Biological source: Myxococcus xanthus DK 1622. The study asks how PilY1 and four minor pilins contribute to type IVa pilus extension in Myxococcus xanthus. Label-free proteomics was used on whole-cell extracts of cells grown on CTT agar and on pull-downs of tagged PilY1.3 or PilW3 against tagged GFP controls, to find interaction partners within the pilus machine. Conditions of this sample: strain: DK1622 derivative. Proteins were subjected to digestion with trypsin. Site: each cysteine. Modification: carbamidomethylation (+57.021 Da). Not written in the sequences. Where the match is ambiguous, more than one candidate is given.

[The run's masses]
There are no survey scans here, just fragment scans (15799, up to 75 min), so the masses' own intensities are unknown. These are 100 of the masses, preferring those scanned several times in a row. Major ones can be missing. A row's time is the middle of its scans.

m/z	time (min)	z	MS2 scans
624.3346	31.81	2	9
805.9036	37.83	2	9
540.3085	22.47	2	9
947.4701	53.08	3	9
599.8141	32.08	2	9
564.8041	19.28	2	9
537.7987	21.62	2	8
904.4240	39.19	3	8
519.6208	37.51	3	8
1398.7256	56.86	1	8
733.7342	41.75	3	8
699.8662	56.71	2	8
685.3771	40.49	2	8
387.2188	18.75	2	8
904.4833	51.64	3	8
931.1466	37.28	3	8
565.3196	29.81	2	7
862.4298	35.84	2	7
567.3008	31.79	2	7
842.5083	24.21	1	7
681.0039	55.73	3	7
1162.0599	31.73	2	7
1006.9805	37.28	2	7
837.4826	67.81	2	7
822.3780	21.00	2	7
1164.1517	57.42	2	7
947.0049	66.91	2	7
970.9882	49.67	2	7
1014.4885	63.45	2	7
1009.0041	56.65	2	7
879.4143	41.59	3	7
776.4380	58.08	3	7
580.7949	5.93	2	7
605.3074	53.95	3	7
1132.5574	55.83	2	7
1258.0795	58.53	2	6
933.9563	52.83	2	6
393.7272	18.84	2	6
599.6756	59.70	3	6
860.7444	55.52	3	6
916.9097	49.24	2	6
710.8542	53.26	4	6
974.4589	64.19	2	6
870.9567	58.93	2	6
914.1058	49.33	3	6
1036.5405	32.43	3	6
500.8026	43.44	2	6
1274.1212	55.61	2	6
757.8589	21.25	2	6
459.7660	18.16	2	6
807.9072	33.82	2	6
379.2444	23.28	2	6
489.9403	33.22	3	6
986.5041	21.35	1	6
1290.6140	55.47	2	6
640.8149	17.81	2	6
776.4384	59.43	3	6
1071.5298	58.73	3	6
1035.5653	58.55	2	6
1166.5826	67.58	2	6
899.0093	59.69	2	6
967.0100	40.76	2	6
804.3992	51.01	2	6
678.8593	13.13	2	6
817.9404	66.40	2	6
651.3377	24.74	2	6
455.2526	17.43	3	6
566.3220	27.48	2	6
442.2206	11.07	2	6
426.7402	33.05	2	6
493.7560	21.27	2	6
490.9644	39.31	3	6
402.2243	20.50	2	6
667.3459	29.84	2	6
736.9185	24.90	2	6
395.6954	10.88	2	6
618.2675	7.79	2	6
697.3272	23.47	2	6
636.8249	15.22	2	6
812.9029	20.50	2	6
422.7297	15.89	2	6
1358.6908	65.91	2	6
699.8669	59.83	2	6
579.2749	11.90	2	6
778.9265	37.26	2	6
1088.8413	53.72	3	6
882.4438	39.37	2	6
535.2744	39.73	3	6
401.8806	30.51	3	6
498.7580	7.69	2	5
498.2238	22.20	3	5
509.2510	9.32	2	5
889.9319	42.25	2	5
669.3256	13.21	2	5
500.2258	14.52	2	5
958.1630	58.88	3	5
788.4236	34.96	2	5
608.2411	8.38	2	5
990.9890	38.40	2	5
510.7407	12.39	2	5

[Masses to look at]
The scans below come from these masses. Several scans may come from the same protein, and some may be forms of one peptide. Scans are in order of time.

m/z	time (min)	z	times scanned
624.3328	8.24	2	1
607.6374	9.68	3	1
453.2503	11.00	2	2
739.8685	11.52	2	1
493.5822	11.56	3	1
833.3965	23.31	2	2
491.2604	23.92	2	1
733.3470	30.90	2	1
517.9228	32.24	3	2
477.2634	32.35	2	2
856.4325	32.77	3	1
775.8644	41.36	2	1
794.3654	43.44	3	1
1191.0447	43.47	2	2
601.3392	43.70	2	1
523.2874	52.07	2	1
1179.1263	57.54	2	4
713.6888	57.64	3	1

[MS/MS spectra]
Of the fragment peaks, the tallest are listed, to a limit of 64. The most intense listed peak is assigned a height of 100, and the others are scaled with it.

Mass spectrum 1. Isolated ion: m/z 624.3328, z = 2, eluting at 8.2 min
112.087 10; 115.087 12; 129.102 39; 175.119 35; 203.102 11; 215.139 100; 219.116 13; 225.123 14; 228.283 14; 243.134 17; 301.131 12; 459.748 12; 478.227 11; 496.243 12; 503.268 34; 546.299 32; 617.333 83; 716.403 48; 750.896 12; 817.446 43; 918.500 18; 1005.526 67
Fragment assignments:
* 175.119 = y1+
* 546.299 = y5+
* 617.333 = y6+
* 716.403 = y7+
* 817.446 = y8+
* 918.500 = y9+
* 459.748 = y9++
* 1005.526 = y10+
* 503.268 = y10++
* 243.134 = b2+
* 225.123 = b2-H2O+
* 215.139 = a2+
* 203.102 = internal-TT
* 112.087 = immonium R-NH3
Best hit: ELSTTVAGKGER
Est. probability: 99%
Protein: Lipoprotein (MXAN_6658, Q1CXU8)

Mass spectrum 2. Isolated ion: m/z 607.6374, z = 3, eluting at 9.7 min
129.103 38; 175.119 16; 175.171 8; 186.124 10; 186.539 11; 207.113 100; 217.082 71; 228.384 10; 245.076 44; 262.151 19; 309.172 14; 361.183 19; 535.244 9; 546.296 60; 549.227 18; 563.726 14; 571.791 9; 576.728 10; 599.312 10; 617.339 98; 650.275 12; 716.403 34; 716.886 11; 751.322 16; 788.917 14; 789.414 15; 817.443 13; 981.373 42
Relative to scan 1, the neutral mass is about 573.24 Da heavier. Shared peaks include scan 1's y1+, y5+, y6+, y7+ and y8+.
Fragment assignments:
* 175.119 = y1+
* 361.183 = y3+
* 546.296 = y5+
* 617.339 = y6+
* 309.172 = y6++
* 716.403 = y7+
* 817.443 = y8+
* 716.886 = y14++
* 788.917 = y16++
* 245.076 = b2+
* 217.082 = a2+
* 186.124 = internal-GK
* 789.414 = y16++ M+1
Best hit: DEGSGKELSTTVAGKGER
Est. probability: 90%
Protein: Lipoprotein (MXAN_6658, Q1CXU8)

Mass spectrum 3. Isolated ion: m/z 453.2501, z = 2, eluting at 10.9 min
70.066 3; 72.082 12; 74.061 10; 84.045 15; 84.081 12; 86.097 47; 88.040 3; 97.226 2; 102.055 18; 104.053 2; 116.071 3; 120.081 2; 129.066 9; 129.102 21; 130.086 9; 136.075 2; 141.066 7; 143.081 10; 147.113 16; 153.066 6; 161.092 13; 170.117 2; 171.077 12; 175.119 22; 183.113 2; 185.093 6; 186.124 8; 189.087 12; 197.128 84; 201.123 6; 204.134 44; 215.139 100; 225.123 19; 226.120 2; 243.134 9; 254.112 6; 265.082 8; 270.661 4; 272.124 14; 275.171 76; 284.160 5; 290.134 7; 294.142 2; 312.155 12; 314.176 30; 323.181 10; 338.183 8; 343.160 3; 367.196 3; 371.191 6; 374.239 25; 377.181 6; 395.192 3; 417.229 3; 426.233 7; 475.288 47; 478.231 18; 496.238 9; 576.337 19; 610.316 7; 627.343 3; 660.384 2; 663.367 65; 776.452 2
Relative to scan 1, this peptide measures about 342.17 Da lighter. The peaks in common include that scan's b2+. Shifted by that mass: that scan's y5+ to 204.134 (y2+ here), y6+ to 275.171 (y3+ here), y7+ to 374.239 (y4+ here), y8+ to 475.288 (y5+ here), y9+ to 576.337 (y6+ here).
Fragment assignments:
* 147.113 = y1+
* 204.134 = y2+
* 275.171 = y3+
* 374.239 = y4+
* 475.288 = y5+
* 576.337 = y6+
* 663.367 = y7+
* 776.452 = y8+
* 243.134 = b2+
* 129.102 = y1-H2O+
* 130.086 = y1-NH3+
* 186.124 = y2-H2O+
* 323.181 = y7-H2O++
* 225.123 = b2-H2O+
* 312.155 = b3-H2O+
* 102.055 = a1+
* 215.139 = a2+
* 129.066 = internal-AG
* 161.092 = internal-ST-CO
* 171.077 = internal-ST-H2O
* 183.113 = internal-LS-H2O
* 189.087 = internal-ST
* 201.123 = internal-LS
* 272.124 = internal-STT-H2O
* 290.134 = internal-STT
* 72.082 = immonium V
* 74.061 = immonium T
* 84.045 = immonium E-H2O
* 84.081 = immonium K-NH3
* 86.097 = immonium L/I
Best hit: ELSTTVAGK
Est. probability: 99%
Protein: Lipoprotein (MXAN_6658, Q1CXU8)

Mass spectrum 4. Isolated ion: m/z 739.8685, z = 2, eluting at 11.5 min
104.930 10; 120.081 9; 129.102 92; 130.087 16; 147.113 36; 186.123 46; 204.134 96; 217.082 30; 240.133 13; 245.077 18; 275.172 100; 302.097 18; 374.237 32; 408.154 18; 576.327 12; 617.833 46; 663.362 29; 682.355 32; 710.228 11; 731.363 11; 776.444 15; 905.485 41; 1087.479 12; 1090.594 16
Against scan 2, this peptide measures about 342.17 Da lighter. Shared peaks include that scan's b2+. Moved by the same mass, divided by the ion's charge: that scan's y5+ to 204.134 (y2+ here), y6+ to 275.172 (y3+ here), y7+ to 374.237 (y4+ here), y16++ to 617.833 (y13++ here).
Fragment assignments:
* 147.113 = y1+
* 204.134 = y2+
* 275.172 = y3+
* 374.237 = y4+
* 576.327 = y6+
* 663.362 = y7+
* 776.444 = y8+
* 905.485 = y9+
* 1090.594 = y11+
* 617.833 = y13++
* 682.355 = y14++
* 245.077 = b2+
* 302.097 = b3+
* 129.102 = y1-H2O+
* 130.087 = y1-NH3+
* 186.123 = y2-H2O+
* 1087.479 = b11-H2O+
* 217.082 = a2+
* 731.363 = parent-NH3++
Best hit: DEGSGKELSTTVAGK
Est. probability: 99%
Protein: Lipoprotein (MXAN_6658, Q1CXU8)

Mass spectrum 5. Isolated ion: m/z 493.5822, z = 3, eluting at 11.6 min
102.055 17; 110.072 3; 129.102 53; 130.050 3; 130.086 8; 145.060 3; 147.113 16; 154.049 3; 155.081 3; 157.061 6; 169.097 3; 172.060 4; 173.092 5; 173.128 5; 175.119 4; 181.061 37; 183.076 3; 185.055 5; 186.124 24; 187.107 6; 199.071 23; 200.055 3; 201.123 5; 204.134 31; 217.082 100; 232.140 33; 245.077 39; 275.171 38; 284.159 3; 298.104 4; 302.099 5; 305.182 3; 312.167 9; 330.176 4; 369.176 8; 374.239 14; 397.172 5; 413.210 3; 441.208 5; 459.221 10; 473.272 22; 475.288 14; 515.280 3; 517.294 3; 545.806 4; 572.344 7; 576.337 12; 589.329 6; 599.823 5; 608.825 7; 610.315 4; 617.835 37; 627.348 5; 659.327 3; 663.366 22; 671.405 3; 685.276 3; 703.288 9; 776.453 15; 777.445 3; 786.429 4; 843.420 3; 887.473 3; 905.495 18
The same neutral mass as scan 4, at another charge and at about the same time. The peaks in common include that scan's y2+, y3+, y4+, y6+, y7+, y8+, y9+ and y13++.
Fragment assignments:
* 147.113 = y1+
* 204.134 = y2+
* 275.171 = y3+
* 374.239 = y4+
* 475.288 = y5+
* 576.337 = y6+
* 663.366 = y7+
* 776.453 = y8+
* 905.495 = y9+
* 517.294 = y10++
* 545.806 = y11++
* 589.329 = y12++
* 617.835 = y13++
* 245.077 = b2+
* 302.099 = b3+
* 703.288 = b7+
* 129.102 = y1-H2O+
* 130.086 = y1-NH3+
* 186.124 = y2-H2O+
* 187.107 = y2-NH3+
* 887.473 = y9-H2O+
* 608.825 = y13-H2O++
* 685.276 = b7-H2O+
* 217.082 = a2+
* 145.060 = internal-GS
* 173.128 = internal-LS-CO
* 201.123 = internal-LS
* 330.176 = internal-GSGK
* 102.055 = immonium E
Best hit: DEGSGKELSTTVAGK
Est. probability: 99%
Protein: Lipoprotein (MXAN_6658, Q1CXU8)

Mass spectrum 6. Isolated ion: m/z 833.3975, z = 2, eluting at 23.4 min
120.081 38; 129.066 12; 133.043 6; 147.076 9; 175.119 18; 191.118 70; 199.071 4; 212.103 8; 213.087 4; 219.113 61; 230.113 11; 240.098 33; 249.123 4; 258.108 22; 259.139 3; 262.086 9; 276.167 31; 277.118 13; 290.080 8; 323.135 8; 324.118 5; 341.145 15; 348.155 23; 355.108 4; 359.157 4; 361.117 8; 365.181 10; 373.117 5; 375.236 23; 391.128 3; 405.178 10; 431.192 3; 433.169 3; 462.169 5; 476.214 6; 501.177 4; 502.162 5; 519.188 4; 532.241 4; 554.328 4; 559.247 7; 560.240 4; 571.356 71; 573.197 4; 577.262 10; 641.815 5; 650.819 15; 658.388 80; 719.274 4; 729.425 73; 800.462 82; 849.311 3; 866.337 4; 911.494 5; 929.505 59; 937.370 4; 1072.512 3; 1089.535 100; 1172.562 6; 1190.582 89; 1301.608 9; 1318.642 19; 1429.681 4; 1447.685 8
Fragment assignments:
* 175.119 = y1+
* 276.167 = y2+
* 375.236 = y3+
* 571.356 = y5+
* 658.388 = y6+
* 729.425 = y7+
* 800.462 = y8+
* 929.505 = y9+
* 1089.535 = y10+
* 1190.582 = y11+
* 1318.642 = y12+
* 1447.685 = y13+
* 219.113 = b2+
* 348.155 = b3+
* 476.214 = b4+
* 577.262 = b5+
* 866.337 = b7+
* 937.370 = b8+
* 259.139 = y2-NH3+
* 554.328 = y5-NH3+
* 911.494 = y9-H2O+
* 1072.512 = y10-NH3+
* 1172.562 = y11-H2O+
* 1301.608 = y12-NH3+
* 650.819 = y12-H2O++
* 1429.681 = y13-H2O+
* 559.247 = b5-H2O+
* 560.240 = b5-NH3+
* 849.311 = b7-NH3+
* 191.118 = a2+
* 212.103 = internal-QT-H2O
* 230.113 = internal-QT
* 240.098 = internal-EQ-H2O
* 249.123 = internal-FE-CO
* 258.108 = internal-EQ
* 262.086 = internal-TC
* 277.118 = internal-FE
* 290.080 = internal-CE
* 341.145 = internal-EQT-H2O
* 359.157 = internal-EQT
* 361.117 = internal-CEA
* 373.117 = internal-TCE-H2O
* 391.128 = internal-TCE
* 405.178 = internal-FEQ
* 462.169 = internal-TCEA
* 519.188 = internal-EQTC
* 120.081 = immonium F
* 133.043 = immonium C(cam)
Best hit: AFEQTCEAASPVVTR
Est. probability: 99%
Protein: Lipoprotein (MXAN_6658, Q1CXU8)

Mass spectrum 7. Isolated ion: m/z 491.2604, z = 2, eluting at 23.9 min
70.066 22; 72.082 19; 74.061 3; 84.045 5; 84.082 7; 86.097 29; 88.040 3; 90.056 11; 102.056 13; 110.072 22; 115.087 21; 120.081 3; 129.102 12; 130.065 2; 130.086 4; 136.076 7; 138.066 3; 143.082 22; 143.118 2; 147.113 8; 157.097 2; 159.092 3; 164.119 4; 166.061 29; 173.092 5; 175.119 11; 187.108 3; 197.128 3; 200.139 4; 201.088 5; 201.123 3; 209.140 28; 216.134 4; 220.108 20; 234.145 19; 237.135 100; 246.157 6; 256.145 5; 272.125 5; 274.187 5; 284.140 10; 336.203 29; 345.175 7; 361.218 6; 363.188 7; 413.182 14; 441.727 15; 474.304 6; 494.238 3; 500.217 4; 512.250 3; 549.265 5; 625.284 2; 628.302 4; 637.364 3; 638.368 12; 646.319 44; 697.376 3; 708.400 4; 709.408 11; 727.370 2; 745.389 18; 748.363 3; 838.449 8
Fragment assignments:
* 147.113 = y1+
* 234.145 = y2+
* 363.188 = y3+
* 549.265 = y4+
* 646.319 = y5+
* 745.389 = y6+
* 441.727 = y7++
* 237.135 = b2+
* 336.203 = b3+
* 129.102 = y1-H2O+
* 130.086 = y1-NH3+
* 216.134 = y2-H2O+
* 345.175 = y3-H2O+
* 209.140 = a2+
* 197.128 = internal-VP
* 256.145 = internal-PW-CO
* 284.140 = internal-PW
* 413.182 = internal-PWE
* 500.217 = internal-PWES
* 512.250 = internal-VPWE
* 70.066 = immonium P
* 72.082 = immonium V
* 84.045 = immonium E-H2O
* 84.082 = immonium K-NH3
* 102.056 = immonium E
* 110.072 = immonium H
* 159.092 = immonium W
Best hit: VHVPWESK
Est. probability: 99%
Protein: Uncharacterized protein (MXAN_2426, Q1D9M7)
Looks chimeric with: AAEAYLSVR, 2+, precursor 490.26. Ions: b2+ 143.082, y1+ 175.119, b3+ 272.125, y2+ 274.187, y3+ 361.218, y4+ 474.304, y5+ 637.364, y6+ 708.400

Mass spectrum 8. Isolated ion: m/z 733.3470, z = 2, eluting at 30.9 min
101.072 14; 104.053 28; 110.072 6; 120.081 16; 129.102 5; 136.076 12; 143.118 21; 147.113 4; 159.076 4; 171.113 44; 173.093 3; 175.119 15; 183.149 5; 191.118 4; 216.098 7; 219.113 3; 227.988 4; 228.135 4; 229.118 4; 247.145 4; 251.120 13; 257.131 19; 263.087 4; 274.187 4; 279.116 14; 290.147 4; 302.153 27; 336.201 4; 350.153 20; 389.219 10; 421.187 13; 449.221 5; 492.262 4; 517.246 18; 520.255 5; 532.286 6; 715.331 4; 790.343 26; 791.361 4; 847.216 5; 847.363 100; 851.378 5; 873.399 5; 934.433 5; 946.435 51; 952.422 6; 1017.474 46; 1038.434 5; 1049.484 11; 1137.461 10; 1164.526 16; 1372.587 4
Fragment assignments:
* 175.119 = y1+
* 517.246 = y5+
* 790.343 = y8+
* 847.363 = y9+
* 946.435 = y10+
* 1017.474 = y11+
* 1164.526 = y12+
* 171.113 = b2+
* 302.153 = b3+
* 449.221 = b4+
* 520.255 = b5+
* 143.118 = a2+
* 492.262 = a5+
* 159.076 = internal-GT
* 191.118 = internal-FA-CO
* 216.098 = internal-GGT
* 219.113 = internal-FA
* 228.135 = internal-AVG
* 251.120 = internal-MF-CO
* 279.116 = internal-MF
* 350.153 = internal-MFA
* 104.053 = immonium M
* 120.081 = immonium F
Best hit: AVMFAVGGTDNGGNR
Est. probability: 99%
Protein: Lipoprotein (MXAN_6658, Q1CXU8)

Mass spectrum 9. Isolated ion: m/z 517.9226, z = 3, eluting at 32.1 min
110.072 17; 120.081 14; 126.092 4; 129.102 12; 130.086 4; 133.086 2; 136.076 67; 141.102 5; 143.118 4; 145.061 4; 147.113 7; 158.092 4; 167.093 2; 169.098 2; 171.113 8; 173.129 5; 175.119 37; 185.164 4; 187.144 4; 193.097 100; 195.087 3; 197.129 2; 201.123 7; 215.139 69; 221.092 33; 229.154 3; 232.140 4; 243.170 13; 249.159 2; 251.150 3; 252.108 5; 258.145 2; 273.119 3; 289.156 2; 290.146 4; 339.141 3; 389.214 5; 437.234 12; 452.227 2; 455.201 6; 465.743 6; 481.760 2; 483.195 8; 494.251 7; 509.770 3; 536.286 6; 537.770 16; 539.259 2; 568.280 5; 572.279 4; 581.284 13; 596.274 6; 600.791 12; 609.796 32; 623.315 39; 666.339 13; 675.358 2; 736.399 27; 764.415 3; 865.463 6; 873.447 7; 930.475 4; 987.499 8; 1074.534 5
Fragment assignments:
* 175.119 = y1+
* 290.146 = y2+
* 389.214 = y3+
* 536.286 = y4+
* 623.315 = y5+
* 736.399 = y6+
* 437.234 = y7++
* 930.475 = y8+
* 465.743 = y8++
* 987.499 = y9+
* 494.251 = y9++
* 1074.534 = y10+
* 537.770 = y10++
* 581.284 = y11++
* 609.796 = y12++
* 666.339 = y13++
* 221.092 = b2+
* 158.092 = y1-NH3+
* 273.119 = y2-NH3+
* 572.279 = y11-H2O++
* 600.791 = y12-H2O++
* 193.097 = a2+
* 143.118 = internal-LG-CO
* 145.061 = internal-GS
* 167.093 = internal-GH-CO
* 171.113 = internal-LG
* 173.129 = internal-LS-CO
* 195.087 = internal-GH
* 201.123 = internal-LS
* 251.150 = internal-HL
* 252.108 = internal-GGH
* 258.145 = internal-LGS
* 339.141 = internal-SGGH
* 110.072 = immonium H
* 120.081 = immonium F
* 136.076 = immonium Y
Best hit: GYLGSSGGHLSFVDR
Est. probability: 99%
Protein: Lipoprotein (MXAN_6658, Q1CXU8)

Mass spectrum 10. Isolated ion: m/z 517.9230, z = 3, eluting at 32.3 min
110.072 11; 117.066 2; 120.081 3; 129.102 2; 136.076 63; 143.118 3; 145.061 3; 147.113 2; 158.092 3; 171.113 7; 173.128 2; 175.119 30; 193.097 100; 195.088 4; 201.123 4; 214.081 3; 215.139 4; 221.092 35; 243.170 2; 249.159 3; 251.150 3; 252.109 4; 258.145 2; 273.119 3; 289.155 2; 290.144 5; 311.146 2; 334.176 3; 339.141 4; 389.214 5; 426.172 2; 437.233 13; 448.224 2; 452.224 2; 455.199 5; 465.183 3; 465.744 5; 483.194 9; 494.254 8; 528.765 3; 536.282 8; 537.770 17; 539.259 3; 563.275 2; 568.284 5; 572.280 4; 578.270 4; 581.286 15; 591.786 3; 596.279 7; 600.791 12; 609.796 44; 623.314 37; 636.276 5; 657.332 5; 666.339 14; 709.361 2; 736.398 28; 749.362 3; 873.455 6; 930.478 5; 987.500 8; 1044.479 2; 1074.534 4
Same precursor as scan 9 and at about the same time. Recurring here: scan 9's y8++, y9+, y9++, y10+, y10++, y11++, y12++ and y13++.
Fragment assignments:
* 175.119 = y1+
* 290.144 = y2+
* 389.214 = y3+
* 536.282 = y4+
* 623.314 = y5+
* 736.398 = y6+
* 873.455 = y7+
* 437.233 = y7++
* 930.478 = y8+
* 465.744 = y8++
* 987.500 = y9+
* 494.254 = y9++
* 1074.534 = y10+
* 537.770 = y10++
* 581.286 = y11++
* 609.796 = y12++
* 666.339 = y13++
* 221.092 = b2+
* 334.176 = b3+
* 158.092 = y1-NH3+
* 273.119 = y2-NH3+
* 528.765 = y10-H2O++
* 572.280 = y11-H2O++
* 600.791 = y12-H2O++
* 657.332 = y13-H2O++
* 193.097 = a2+
* 117.066 = internal-GS-CO
* 143.118 = internal-LG-CO
* 145.061 = internal-GS
* 171.113 = internal-LG
* 173.128 = internal-LS-CO
* 195.088 = internal-GH
* 201.123 = internal-LS
* 251.150 = internal-HL
* 252.109 = internal-GGH
* 258.145 = internal-LGS
* 339.141 = internal-SGGH
* 110.072 = immonium H
* 120.081 = immonium F
* 136.076 = immonium Y
Best hit: GYLGSSGGHLSFVDR
Est. probability: 99%
Protein: Lipoprotein (MXAN_6658, Q1CXU8)

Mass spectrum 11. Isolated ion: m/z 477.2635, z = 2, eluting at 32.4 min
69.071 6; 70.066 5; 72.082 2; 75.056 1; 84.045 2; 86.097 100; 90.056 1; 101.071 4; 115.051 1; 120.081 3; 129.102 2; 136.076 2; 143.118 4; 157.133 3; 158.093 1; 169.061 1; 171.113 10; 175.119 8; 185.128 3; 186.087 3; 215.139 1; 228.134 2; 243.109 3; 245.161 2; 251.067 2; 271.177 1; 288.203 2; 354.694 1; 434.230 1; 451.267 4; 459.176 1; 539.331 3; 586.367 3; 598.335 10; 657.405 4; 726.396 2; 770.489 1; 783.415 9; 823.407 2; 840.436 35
Fragment assignments:
* 175.119 = y1+
* 288.203 = y2+
* 451.267 = y3+
* 598.335 = y4+
* 726.396 = y5+
* 783.415 = y6+
* 840.436 = y7+
* 171.113 = b2+
* 228.134 = b3+
* 158.093 = y1-NH3+
* 271.177 = y2-NH3+
* 823.407 = y7-NH3+
* 143.118 = a2+
* 115.051 = internal-GG
* 186.087 = internal-GQ
* 243.109 = internal-GGQ
* 84.045 = immonium Q-NH3
* 86.097 = immonium L/I
* 101.071 = immonium Q
* 120.081 = immonium F
* 136.076 = immonium Y
Best hit: IGGQFYLR
Est. probability: 99%
Protein: Uncharacterized protein (MXAN_2426, Q1D9M7)

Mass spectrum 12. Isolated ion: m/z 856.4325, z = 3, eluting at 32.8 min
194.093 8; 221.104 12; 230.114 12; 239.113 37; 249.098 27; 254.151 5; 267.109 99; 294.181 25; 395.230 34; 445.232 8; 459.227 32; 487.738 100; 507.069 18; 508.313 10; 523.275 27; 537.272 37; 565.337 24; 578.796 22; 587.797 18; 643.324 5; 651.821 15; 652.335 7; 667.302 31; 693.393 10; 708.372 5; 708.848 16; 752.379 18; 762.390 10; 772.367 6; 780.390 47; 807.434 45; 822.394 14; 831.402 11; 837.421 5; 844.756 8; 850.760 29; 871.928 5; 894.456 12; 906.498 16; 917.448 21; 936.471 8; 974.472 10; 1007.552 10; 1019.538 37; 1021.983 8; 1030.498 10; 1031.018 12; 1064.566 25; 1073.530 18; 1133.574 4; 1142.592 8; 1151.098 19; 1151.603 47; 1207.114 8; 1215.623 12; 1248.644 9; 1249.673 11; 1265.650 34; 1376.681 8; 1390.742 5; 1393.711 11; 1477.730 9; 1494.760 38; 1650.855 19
Fragment assignments:
* 294.181 = y2+
* 395.230 = y3+
* 508.313 = y4+
* 565.337 = y5+
* 693.393 = y6+
* 807.434 = y7+
* 906.498 = y8+
* 1007.552 = y9+
* 1064.566 = y10+
* 1151.603 = y11+
* 1265.650 = y12+
* 1393.711 = y13+
* 1494.760 = y14+
* 1650.855 = y16+
* 894.456 = y17++
* 1151.098 = y22++
* 1215.623 = y23++
* 267.109 = b2+
* 667.302 = b6+
* 780.390 = b7+
* 917.448 = b8+
* 459.227 = b8++
* 974.472 = b9+
* 487.738 = b9++
* 1073.530 = b10+
* 537.272 = b10++
* 587.797 = b11++
* 651.821 = b12++
* 708.848 = b13++
* 831.402 = b16++
* 1030.498 = b20++
* 1376.681 = y13-NH3+
* 1477.730 = y14-NH3+
* 1142.592 = y22-NH3++
* 1207.114 = y23-NH3++
* 249.098 = b2-H2O+
* 578.796 = b11-H2O++
* 772.367 = b15-NH3++
* 822.394 = b16-H2O++
* 871.928 = b17-H2O++
* 1021.983 = b20-NH3++
* 239.113 = a2+
* 850.760 = parent-NH3+++
* 230.114 = internal-TQ
Best hit: HEGTLELHGVTQNSGTVNQGLTFK
Est. probability: 99%
Protein: Lipoprotein (MXAN_6658, Q1CXU8)

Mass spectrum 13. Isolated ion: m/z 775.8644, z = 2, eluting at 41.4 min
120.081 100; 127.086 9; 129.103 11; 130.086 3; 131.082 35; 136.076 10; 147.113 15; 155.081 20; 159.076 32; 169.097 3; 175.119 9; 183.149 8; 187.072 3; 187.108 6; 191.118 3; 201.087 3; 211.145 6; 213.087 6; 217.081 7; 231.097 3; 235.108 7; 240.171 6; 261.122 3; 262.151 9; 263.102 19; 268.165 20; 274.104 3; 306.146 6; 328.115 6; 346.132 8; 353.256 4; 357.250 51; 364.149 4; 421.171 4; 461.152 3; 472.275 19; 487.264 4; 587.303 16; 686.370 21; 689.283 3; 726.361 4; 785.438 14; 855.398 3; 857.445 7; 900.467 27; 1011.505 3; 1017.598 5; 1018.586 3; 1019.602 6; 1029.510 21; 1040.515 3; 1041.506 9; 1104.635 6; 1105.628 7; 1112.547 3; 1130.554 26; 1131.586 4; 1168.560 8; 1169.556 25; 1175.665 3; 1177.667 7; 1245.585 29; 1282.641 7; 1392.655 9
Fragment assignments:
* 147.113 = y1+
* 357.250 = y3+
* 472.275 = y4+
* 587.303 = y5+
* 686.370 = y6+
* 785.438 = y7+
* 900.467 = y8+
* 1029.510 = y9+
* 1130.554 = y10+
* 1245.585 = y11+
* 1392.655 = y12+
* 159.076 = b2+
* 306.146 = b3+
* 421.171 = b4+
* 129.103 = y1-H2O+
* 130.086 = y1-NH3+
* 1011.505 = y9-H2O+
* 1112.547 = y10-H2O+
* 131.082 = a2+
* 183.149 = internal-PL-CO
* 211.145 = internal-PL
* 213.087 = internal-DP
* 217.081 = internal-DT
* 231.097 = internal-TE
* 235.108 = internal-FD-CO
* 263.102 = internal-FD
* 328.115 = internal-DDP
* 364.149 = internal-FDT
* 461.152 = internal-DTED
* 120.081 = immonium F
Best hit: SAFDTEDVVDDPLK
Est. probability: 99%
Protein: Uncharacterized protein (MXAN_2426, Q1D9M7)

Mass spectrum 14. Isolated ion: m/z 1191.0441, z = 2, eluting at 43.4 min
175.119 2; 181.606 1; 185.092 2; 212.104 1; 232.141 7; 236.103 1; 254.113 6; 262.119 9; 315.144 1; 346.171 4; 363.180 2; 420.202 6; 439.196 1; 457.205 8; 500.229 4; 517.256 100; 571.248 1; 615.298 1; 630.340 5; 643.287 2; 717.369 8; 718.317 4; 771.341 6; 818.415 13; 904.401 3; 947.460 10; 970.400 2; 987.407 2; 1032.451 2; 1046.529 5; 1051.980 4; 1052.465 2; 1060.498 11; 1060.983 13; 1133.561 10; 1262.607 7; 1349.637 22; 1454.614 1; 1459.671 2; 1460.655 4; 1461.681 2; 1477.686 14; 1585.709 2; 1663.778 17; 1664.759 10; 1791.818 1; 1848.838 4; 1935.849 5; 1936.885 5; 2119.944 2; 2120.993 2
Fragment assignments:
* 175.119 = y1+
* 232.141 = y2+
* 363.180 = y3+
* 420.202 = y4+
* 517.256 = y5+
* 630.340 = y6+
* 717.369 = y7+
* 818.415 = y8+
* 947.460 = y9+
* 1046.529 = y10+
* 1133.561 = y11+
* 1262.607 = y12+
* 1349.637 = y13+
* 1477.686 = y14+
* 1663.778 = y15+
* 1791.818 = y16+
* 1848.838 = y17+
* 2119.944 = y20+
* 1060.498 = y20++
* 262.119 = b2+
* 718.317 = b7+
* 904.401 = b8+
* 1032.451 = b9+
* 500.229 = y5-NH3+
* 1459.671 = y14-H2O+
* 1460.655 = y14-NH3+
* 1051.980 = y20-NH3++
* 185.092 = internal-PS
* 212.104 = internal-NP
* 315.144 = internal-QW
* 457.205 = internal-PSSGQ
* 643.287 = internal-PSSGQW
Best hit: FNPSSGQWQSESVETSIPGMGR
Est. probability: 99%
Protein: Lipoprotein (MXAN_6658, Q1CXU8)

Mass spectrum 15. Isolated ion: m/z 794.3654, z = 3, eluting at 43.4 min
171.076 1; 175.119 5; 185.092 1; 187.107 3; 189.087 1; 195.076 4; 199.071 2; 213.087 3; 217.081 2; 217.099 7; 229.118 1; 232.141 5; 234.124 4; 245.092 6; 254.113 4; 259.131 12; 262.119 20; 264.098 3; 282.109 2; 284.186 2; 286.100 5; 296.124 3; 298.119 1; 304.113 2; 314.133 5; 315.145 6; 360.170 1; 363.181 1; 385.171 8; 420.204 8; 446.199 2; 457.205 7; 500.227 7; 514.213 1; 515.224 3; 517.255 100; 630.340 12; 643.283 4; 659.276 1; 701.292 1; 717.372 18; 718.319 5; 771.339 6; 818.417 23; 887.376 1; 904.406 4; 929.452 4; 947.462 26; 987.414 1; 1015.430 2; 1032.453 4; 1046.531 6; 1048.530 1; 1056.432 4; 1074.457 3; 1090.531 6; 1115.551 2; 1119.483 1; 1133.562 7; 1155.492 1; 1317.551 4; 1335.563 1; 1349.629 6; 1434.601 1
The same neutral mass as scan 14, at another charge and at about the same time. Shared peaks include that scan's y5+, y6+, y7+, y8+, y9+, y10+, y11+ and y13+.
Fragment assignments:
* 175.119 = y1+
* 232.141 = y2+
* 363.181 = y3+
* 420.204 = y4+
* 517.255 = y5+
* 259.131 = y5++
* 630.340 = y6+
* 717.372 = y7+
* 818.417 = y8+
* 947.462 = y9+
* 1046.531 = y10+
* 1133.562 = y11+
* 1349.629 = y13+
* 262.119 = b2+
* 446.199 = b4+
* 718.319 = b7+
* 1032.453 = b9+
* 1119.483 = b10+
* 1335.563 = b12+
* 500.227 = y5-NH3+
* 929.452 = y9-H2O+
* 1115.551 = y11-H2O+
* 245.092 = b2-NH3+
* 515.224 = b5-H2O+
* 701.292 = b7-NH3+
* 887.376 = b8-NH3+
* 1015.430 = b9-NH3+
* 1317.551 = b12-H2O+
* 234.124 = a2+
* 171.076 = internal-TS-H2O
* 185.092 = internal-PS
* 187.107 = internal-SV
* 189.087 = internal-TS
* 199.071 = internal-SE-H2O
* 217.081 = internal-SE
* 229.118 = internal-VE
* 304.113 = internal-SES
* 315.145 = internal-QW
* 457.205 = internal-PSSGQ
* 643.283 = internal-PSSGQW
Best hit: FNPSSGQWQSESVETSIPGMGR
Est. probability: 99%
Protein: Lipoprotein (MXAN_6658, Q1CXU8)

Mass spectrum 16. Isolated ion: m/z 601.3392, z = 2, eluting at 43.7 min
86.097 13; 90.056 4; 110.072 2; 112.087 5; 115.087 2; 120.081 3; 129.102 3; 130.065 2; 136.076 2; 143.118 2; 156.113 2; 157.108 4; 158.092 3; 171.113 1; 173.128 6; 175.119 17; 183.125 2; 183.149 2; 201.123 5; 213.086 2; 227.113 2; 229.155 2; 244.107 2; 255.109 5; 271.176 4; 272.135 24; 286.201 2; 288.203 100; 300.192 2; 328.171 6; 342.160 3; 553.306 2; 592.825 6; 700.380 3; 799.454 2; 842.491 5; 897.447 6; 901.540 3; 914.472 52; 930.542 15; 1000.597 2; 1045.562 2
Fragment assignments:
* 175.119 = y1+
* 288.203 = y2+
* 930.542 = y8+
* 1045.562 = y9+
* 272.135 = b2+
* 553.306 = b5+
* 700.380 = b6+
* 914.472 = b8+
* 157.108 = y1-H2O+
* 158.092 = y1-NH3+
* 271.176 = y2-NH3+
* 255.109 = b2-NH3+
* 897.447 = b8-NH3+
* 592.825 = parent-NH3++
* 213.086 = internal-DP
* 86.097 = immonium L/I
* 112.087 = immonium R-NH3
* 120.081 = immonium F
Best hit: RDPLAFVDLR
Est. probability: 99%
Protein: Uncharacterized protein (MXAN_2426, Q1D9M7)

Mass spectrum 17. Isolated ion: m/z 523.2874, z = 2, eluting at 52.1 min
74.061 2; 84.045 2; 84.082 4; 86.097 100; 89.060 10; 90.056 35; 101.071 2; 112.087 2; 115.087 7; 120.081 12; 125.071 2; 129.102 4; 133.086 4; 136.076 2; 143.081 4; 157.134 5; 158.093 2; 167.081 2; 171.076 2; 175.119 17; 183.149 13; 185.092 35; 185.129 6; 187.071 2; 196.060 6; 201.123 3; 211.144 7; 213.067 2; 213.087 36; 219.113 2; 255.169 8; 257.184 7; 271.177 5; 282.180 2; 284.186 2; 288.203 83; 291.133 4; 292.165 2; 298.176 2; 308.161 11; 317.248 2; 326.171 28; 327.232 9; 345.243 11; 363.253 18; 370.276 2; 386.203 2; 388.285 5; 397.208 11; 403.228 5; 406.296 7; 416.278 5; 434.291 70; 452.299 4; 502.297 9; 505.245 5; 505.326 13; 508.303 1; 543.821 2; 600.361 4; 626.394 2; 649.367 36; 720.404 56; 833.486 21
Relative to scan 16, this peptide measures about 156.10 Da lighter. Recurring here: that scan's y1+ and y2+. Moved by the same mass: scan 16's b5+ to 397.208 (b4+ here).
Fragment assignments:
* 175.119 = y1+
* 288.203 = y2+
* 403.228 = y3+
* 502.297 = y4+
* 649.367 = y5+
* 720.404 = y6+
* 833.486 = y7+
* 213.087 = b2+
* 326.171 = b3+
* 397.208 = b4+
* 158.093 = y1-NH3+
* 271.177 = y2-NH3+
* 386.203 = y3-NH3+
* 308.161 = b3-H2O+
* 185.092 = a2+
* 298.176 = a3+
* 157.134 = internal-LA-CO
* 183.149 = internal-PL-CO
* 185.129 = internal-LA
* 211.144 = internal-PL
* 219.113 = internal-AF
* 282.180 = internal-PLA
* 86.097 = immonium L/I
* 112.087 = immonium R-NH3
* 120.081 = immonium F
Best hit: DPLAFVDLR
Est. probability: 99%
Protein: Uncharacterized protein (MXAN_2426, Q1D9M7)

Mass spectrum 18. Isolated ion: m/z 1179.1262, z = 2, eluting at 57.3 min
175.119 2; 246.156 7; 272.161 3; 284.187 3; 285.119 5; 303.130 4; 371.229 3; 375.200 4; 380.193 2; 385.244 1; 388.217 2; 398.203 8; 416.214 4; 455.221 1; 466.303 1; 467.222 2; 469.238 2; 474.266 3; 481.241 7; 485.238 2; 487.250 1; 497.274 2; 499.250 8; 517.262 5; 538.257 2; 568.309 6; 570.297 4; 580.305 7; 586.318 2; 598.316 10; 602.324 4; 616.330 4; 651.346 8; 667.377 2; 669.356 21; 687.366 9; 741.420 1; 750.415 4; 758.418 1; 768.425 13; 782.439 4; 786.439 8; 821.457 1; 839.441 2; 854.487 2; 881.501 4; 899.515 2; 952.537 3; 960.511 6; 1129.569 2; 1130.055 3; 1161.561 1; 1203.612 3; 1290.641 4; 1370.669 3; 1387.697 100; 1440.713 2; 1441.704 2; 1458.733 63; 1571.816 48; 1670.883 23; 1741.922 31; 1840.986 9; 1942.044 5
Fragment assignments:
* 175.119 = y1+
* 246.156 = y2+
* 375.200 = y3+
* 474.266 = y4+
* 602.324 = y5+
* 960.511 = y9+
* 1203.612 = y11+
* 1290.641 = y12+
* 1387.697 = y13+
* 1458.733 = y14+
* 1571.816 = y15+
* 1670.883 = y16+
* 1741.922 = y17+
* 1840.986 = y18+
* 1942.044 = y19+
* 303.130 = b4+
* 416.214 = b5+
* 517.262 = b6+
* 616.330 = b7+
* 687.366 = b8+
* 786.439 = b9+
* 899.515 = b10+
* 1129.569 = y10-NH3+
* 1370.669 = y13-NH3+
* 1440.713 = y14-H2O+
* 1441.704 = y14-NH3+
* 285.119 = b4-H2O+
* 398.203 = b5-H2O+
* 499.250 = b6-H2O+
* 598.316 = b7-H2O+
* 669.356 = b8-H2O+
* 768.425 = b9-H2O+
* 881.501 = b10-H2O+
* 952.537 = b11-H2O+
* 388.217 = a5+
* 272.161 = internal-TVA
* 371.229 = internal-TVAV
* 385.244 = internal-LTVA
Best hit: TGGSLTVAVIAPSGWGSTIQVEAR
Est. probability: 99%
Protein: Lipoprotein (MXAN_6658, Q1CXU8)

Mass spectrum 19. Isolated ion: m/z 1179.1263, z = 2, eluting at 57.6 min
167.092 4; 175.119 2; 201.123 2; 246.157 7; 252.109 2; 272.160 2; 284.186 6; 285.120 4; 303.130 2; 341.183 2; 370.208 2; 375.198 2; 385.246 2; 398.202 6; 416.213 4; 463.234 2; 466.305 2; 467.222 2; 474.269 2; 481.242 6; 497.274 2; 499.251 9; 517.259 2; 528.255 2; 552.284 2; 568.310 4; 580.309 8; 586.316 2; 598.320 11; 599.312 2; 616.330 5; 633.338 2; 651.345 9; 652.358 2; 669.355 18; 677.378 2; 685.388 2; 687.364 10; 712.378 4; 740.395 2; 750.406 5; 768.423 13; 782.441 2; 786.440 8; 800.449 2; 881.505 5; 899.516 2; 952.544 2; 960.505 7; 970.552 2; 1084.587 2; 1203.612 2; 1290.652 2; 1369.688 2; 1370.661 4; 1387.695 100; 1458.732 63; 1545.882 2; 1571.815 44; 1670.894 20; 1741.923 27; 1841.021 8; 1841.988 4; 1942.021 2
The same precursor as scan 18 and at about the same time. Recurring here: that scan's y12+, y13+, y14+, y15+, y16+, y17+, y18+ and y19+.
Fragment assignments:
* 175.119 = y1+
* 246.157 = y2+
* 375.198 = y3+
* 474.269 = y4+
* 960.505 = y9+
* 1203.612 = y11+
* 1290.652 = y12+
* 1387.695 = y13+
* 1458.732 = y14+
* 1571.815 = y15+
* 1670.894 = y16+
* 1741.923 = y17+
* 1841.021 = y18+
* 1942.021 = y19+
* 303.130 = b4+
* 416.213 = b5+
* 517.259 = b6+
* 616.330 = b7+
* 687.364 = b8+
* 786.440 = b9+
* 899.516 = b10+
* 970.552 = b11+
* 1369.688 = y13-H2O+
* 1370.661 = y13-NH3+
* 285.120 = b4-H2O+
* 398.202 = b5-H2O+
* 499.251 = b6-H2O+
* 598.320 = b7-H2O+
* 669.355 = b8-H2O+
* 768.423 = b9-H2O+
* 881.505 = b10-H2O+
* 952.544 = b11-H2O+
* 201.123 = internal-SL
* 272.160 = internal-TVA
* 385.246 = internal-LTVA
Best hit: TGGSLTVAVIAPSGWGSTIQVEAR
Est. probability: 99%
Protein: Lipoprotein (MXAN_6658, Q1CXU8)

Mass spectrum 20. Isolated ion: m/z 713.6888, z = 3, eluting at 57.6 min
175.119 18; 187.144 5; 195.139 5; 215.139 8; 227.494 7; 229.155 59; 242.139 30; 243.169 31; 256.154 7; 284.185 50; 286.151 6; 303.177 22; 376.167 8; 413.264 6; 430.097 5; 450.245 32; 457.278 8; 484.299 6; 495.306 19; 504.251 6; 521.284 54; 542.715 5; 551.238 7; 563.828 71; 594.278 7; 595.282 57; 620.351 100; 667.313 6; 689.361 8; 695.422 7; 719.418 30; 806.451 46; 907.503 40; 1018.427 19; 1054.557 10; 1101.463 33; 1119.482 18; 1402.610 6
Fragment assignments:
* 175.119 = y1+
* 303.177 = y3+
* 450.245 = y4+
* 521.284 = y5+
* 620.351 = y6+
* 719.418 = y7+
* 806.451 = y8+
* 907.503 = y9+
* 376.167 = b3+
* 1018.427 = b9+
* 1119.482 = b10+
* 286.151 = y3-NH3+
* 504.251 = y5-NH3+
* 1101.463 = b10-H2O+
* 187.144 = internal-TL-CO
* 215.139 = internal-TL
Best hit: MPFPNTNSETLTSVVAFGAR
Est. probability: 99%
Protein: Lipoprotein (MXAN_6658, Q1CXU8)

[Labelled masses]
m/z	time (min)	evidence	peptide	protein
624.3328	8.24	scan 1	ELSTTVAGKGER	Lipoprotein (Q1CXU8)
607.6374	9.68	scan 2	DEGSGKELSTTVAGKGER	Lipoprotein (Q1CXU8)
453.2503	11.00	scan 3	ELSTTVAGK	Lipoprotein (Q1CXU8)
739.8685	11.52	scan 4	DEGSGKELSTTVAGK	Lipoprotein (Q1CXU8)
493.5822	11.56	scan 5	DEGSGKELSTTVAGK	Lipoprotein (Q1CXU8)
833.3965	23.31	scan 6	AFEQTCEAASPVVTR	Lipoprotein (Q1CXU8)
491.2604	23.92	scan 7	VHVPWESK	Uncharacterized protein (Q1D9M7)
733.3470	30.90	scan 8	AVMFAVGGTDNGGNR	Lipoprotein (Q1CXU8)
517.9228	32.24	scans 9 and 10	GYLGSSGGHLSFVDR	Lipoprotein (Q1CXU8)
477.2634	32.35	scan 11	IGGQFYLR	Uncharacterized protein (Q1D9M7)
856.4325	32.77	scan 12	HEGTLELHGVTQNSGTVNQGLTFK	Lipoprotein (Q1CXU8)
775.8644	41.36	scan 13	SAFDTEDVVDDPLK	Uncharacterized protein (Q1D9M7)
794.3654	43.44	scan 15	FNPSSGQWQSESVETSIPGMGR	Lipoprotein (Q1CXU8)
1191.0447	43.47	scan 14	FNPSSGQWQSESVETSIPGMGR	Lipoprotein (Q1CXU8)
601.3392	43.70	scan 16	RDPLAFVDLR	Uncharacterized protein (Q1D9M7)
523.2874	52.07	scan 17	DPLAFVDLR	Uncharacterized protein (Q1D9M7)
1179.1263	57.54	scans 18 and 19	TGGSLTVAVIAPSGWGSTIQVEAR	Lipoprotein (Q1CXU8)
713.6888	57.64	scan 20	MPFPNTNSETLTSVVAFGAR	Lipoprotein (Q1CXU8)

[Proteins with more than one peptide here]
- Scans 1, 2, 3, 4, 5, 6, 8, 9, 10, 12, 14, 15, 18, 19 and 20: 11 peptides of Lipoprotein (MXAN_6658, Q1CXU8). These scans cover residues 45-101, 446-460, 484-507, 536-550, 556-577 and 613-632 of its 687 residues.
- Scans 7, 11, 13, 16 and 17: 5 peptides of Uncharacterized protein (MXAN_2426, Q1D9M7). These scans cover residues 113-134, 239-248 and 256-263 of its 545 residues.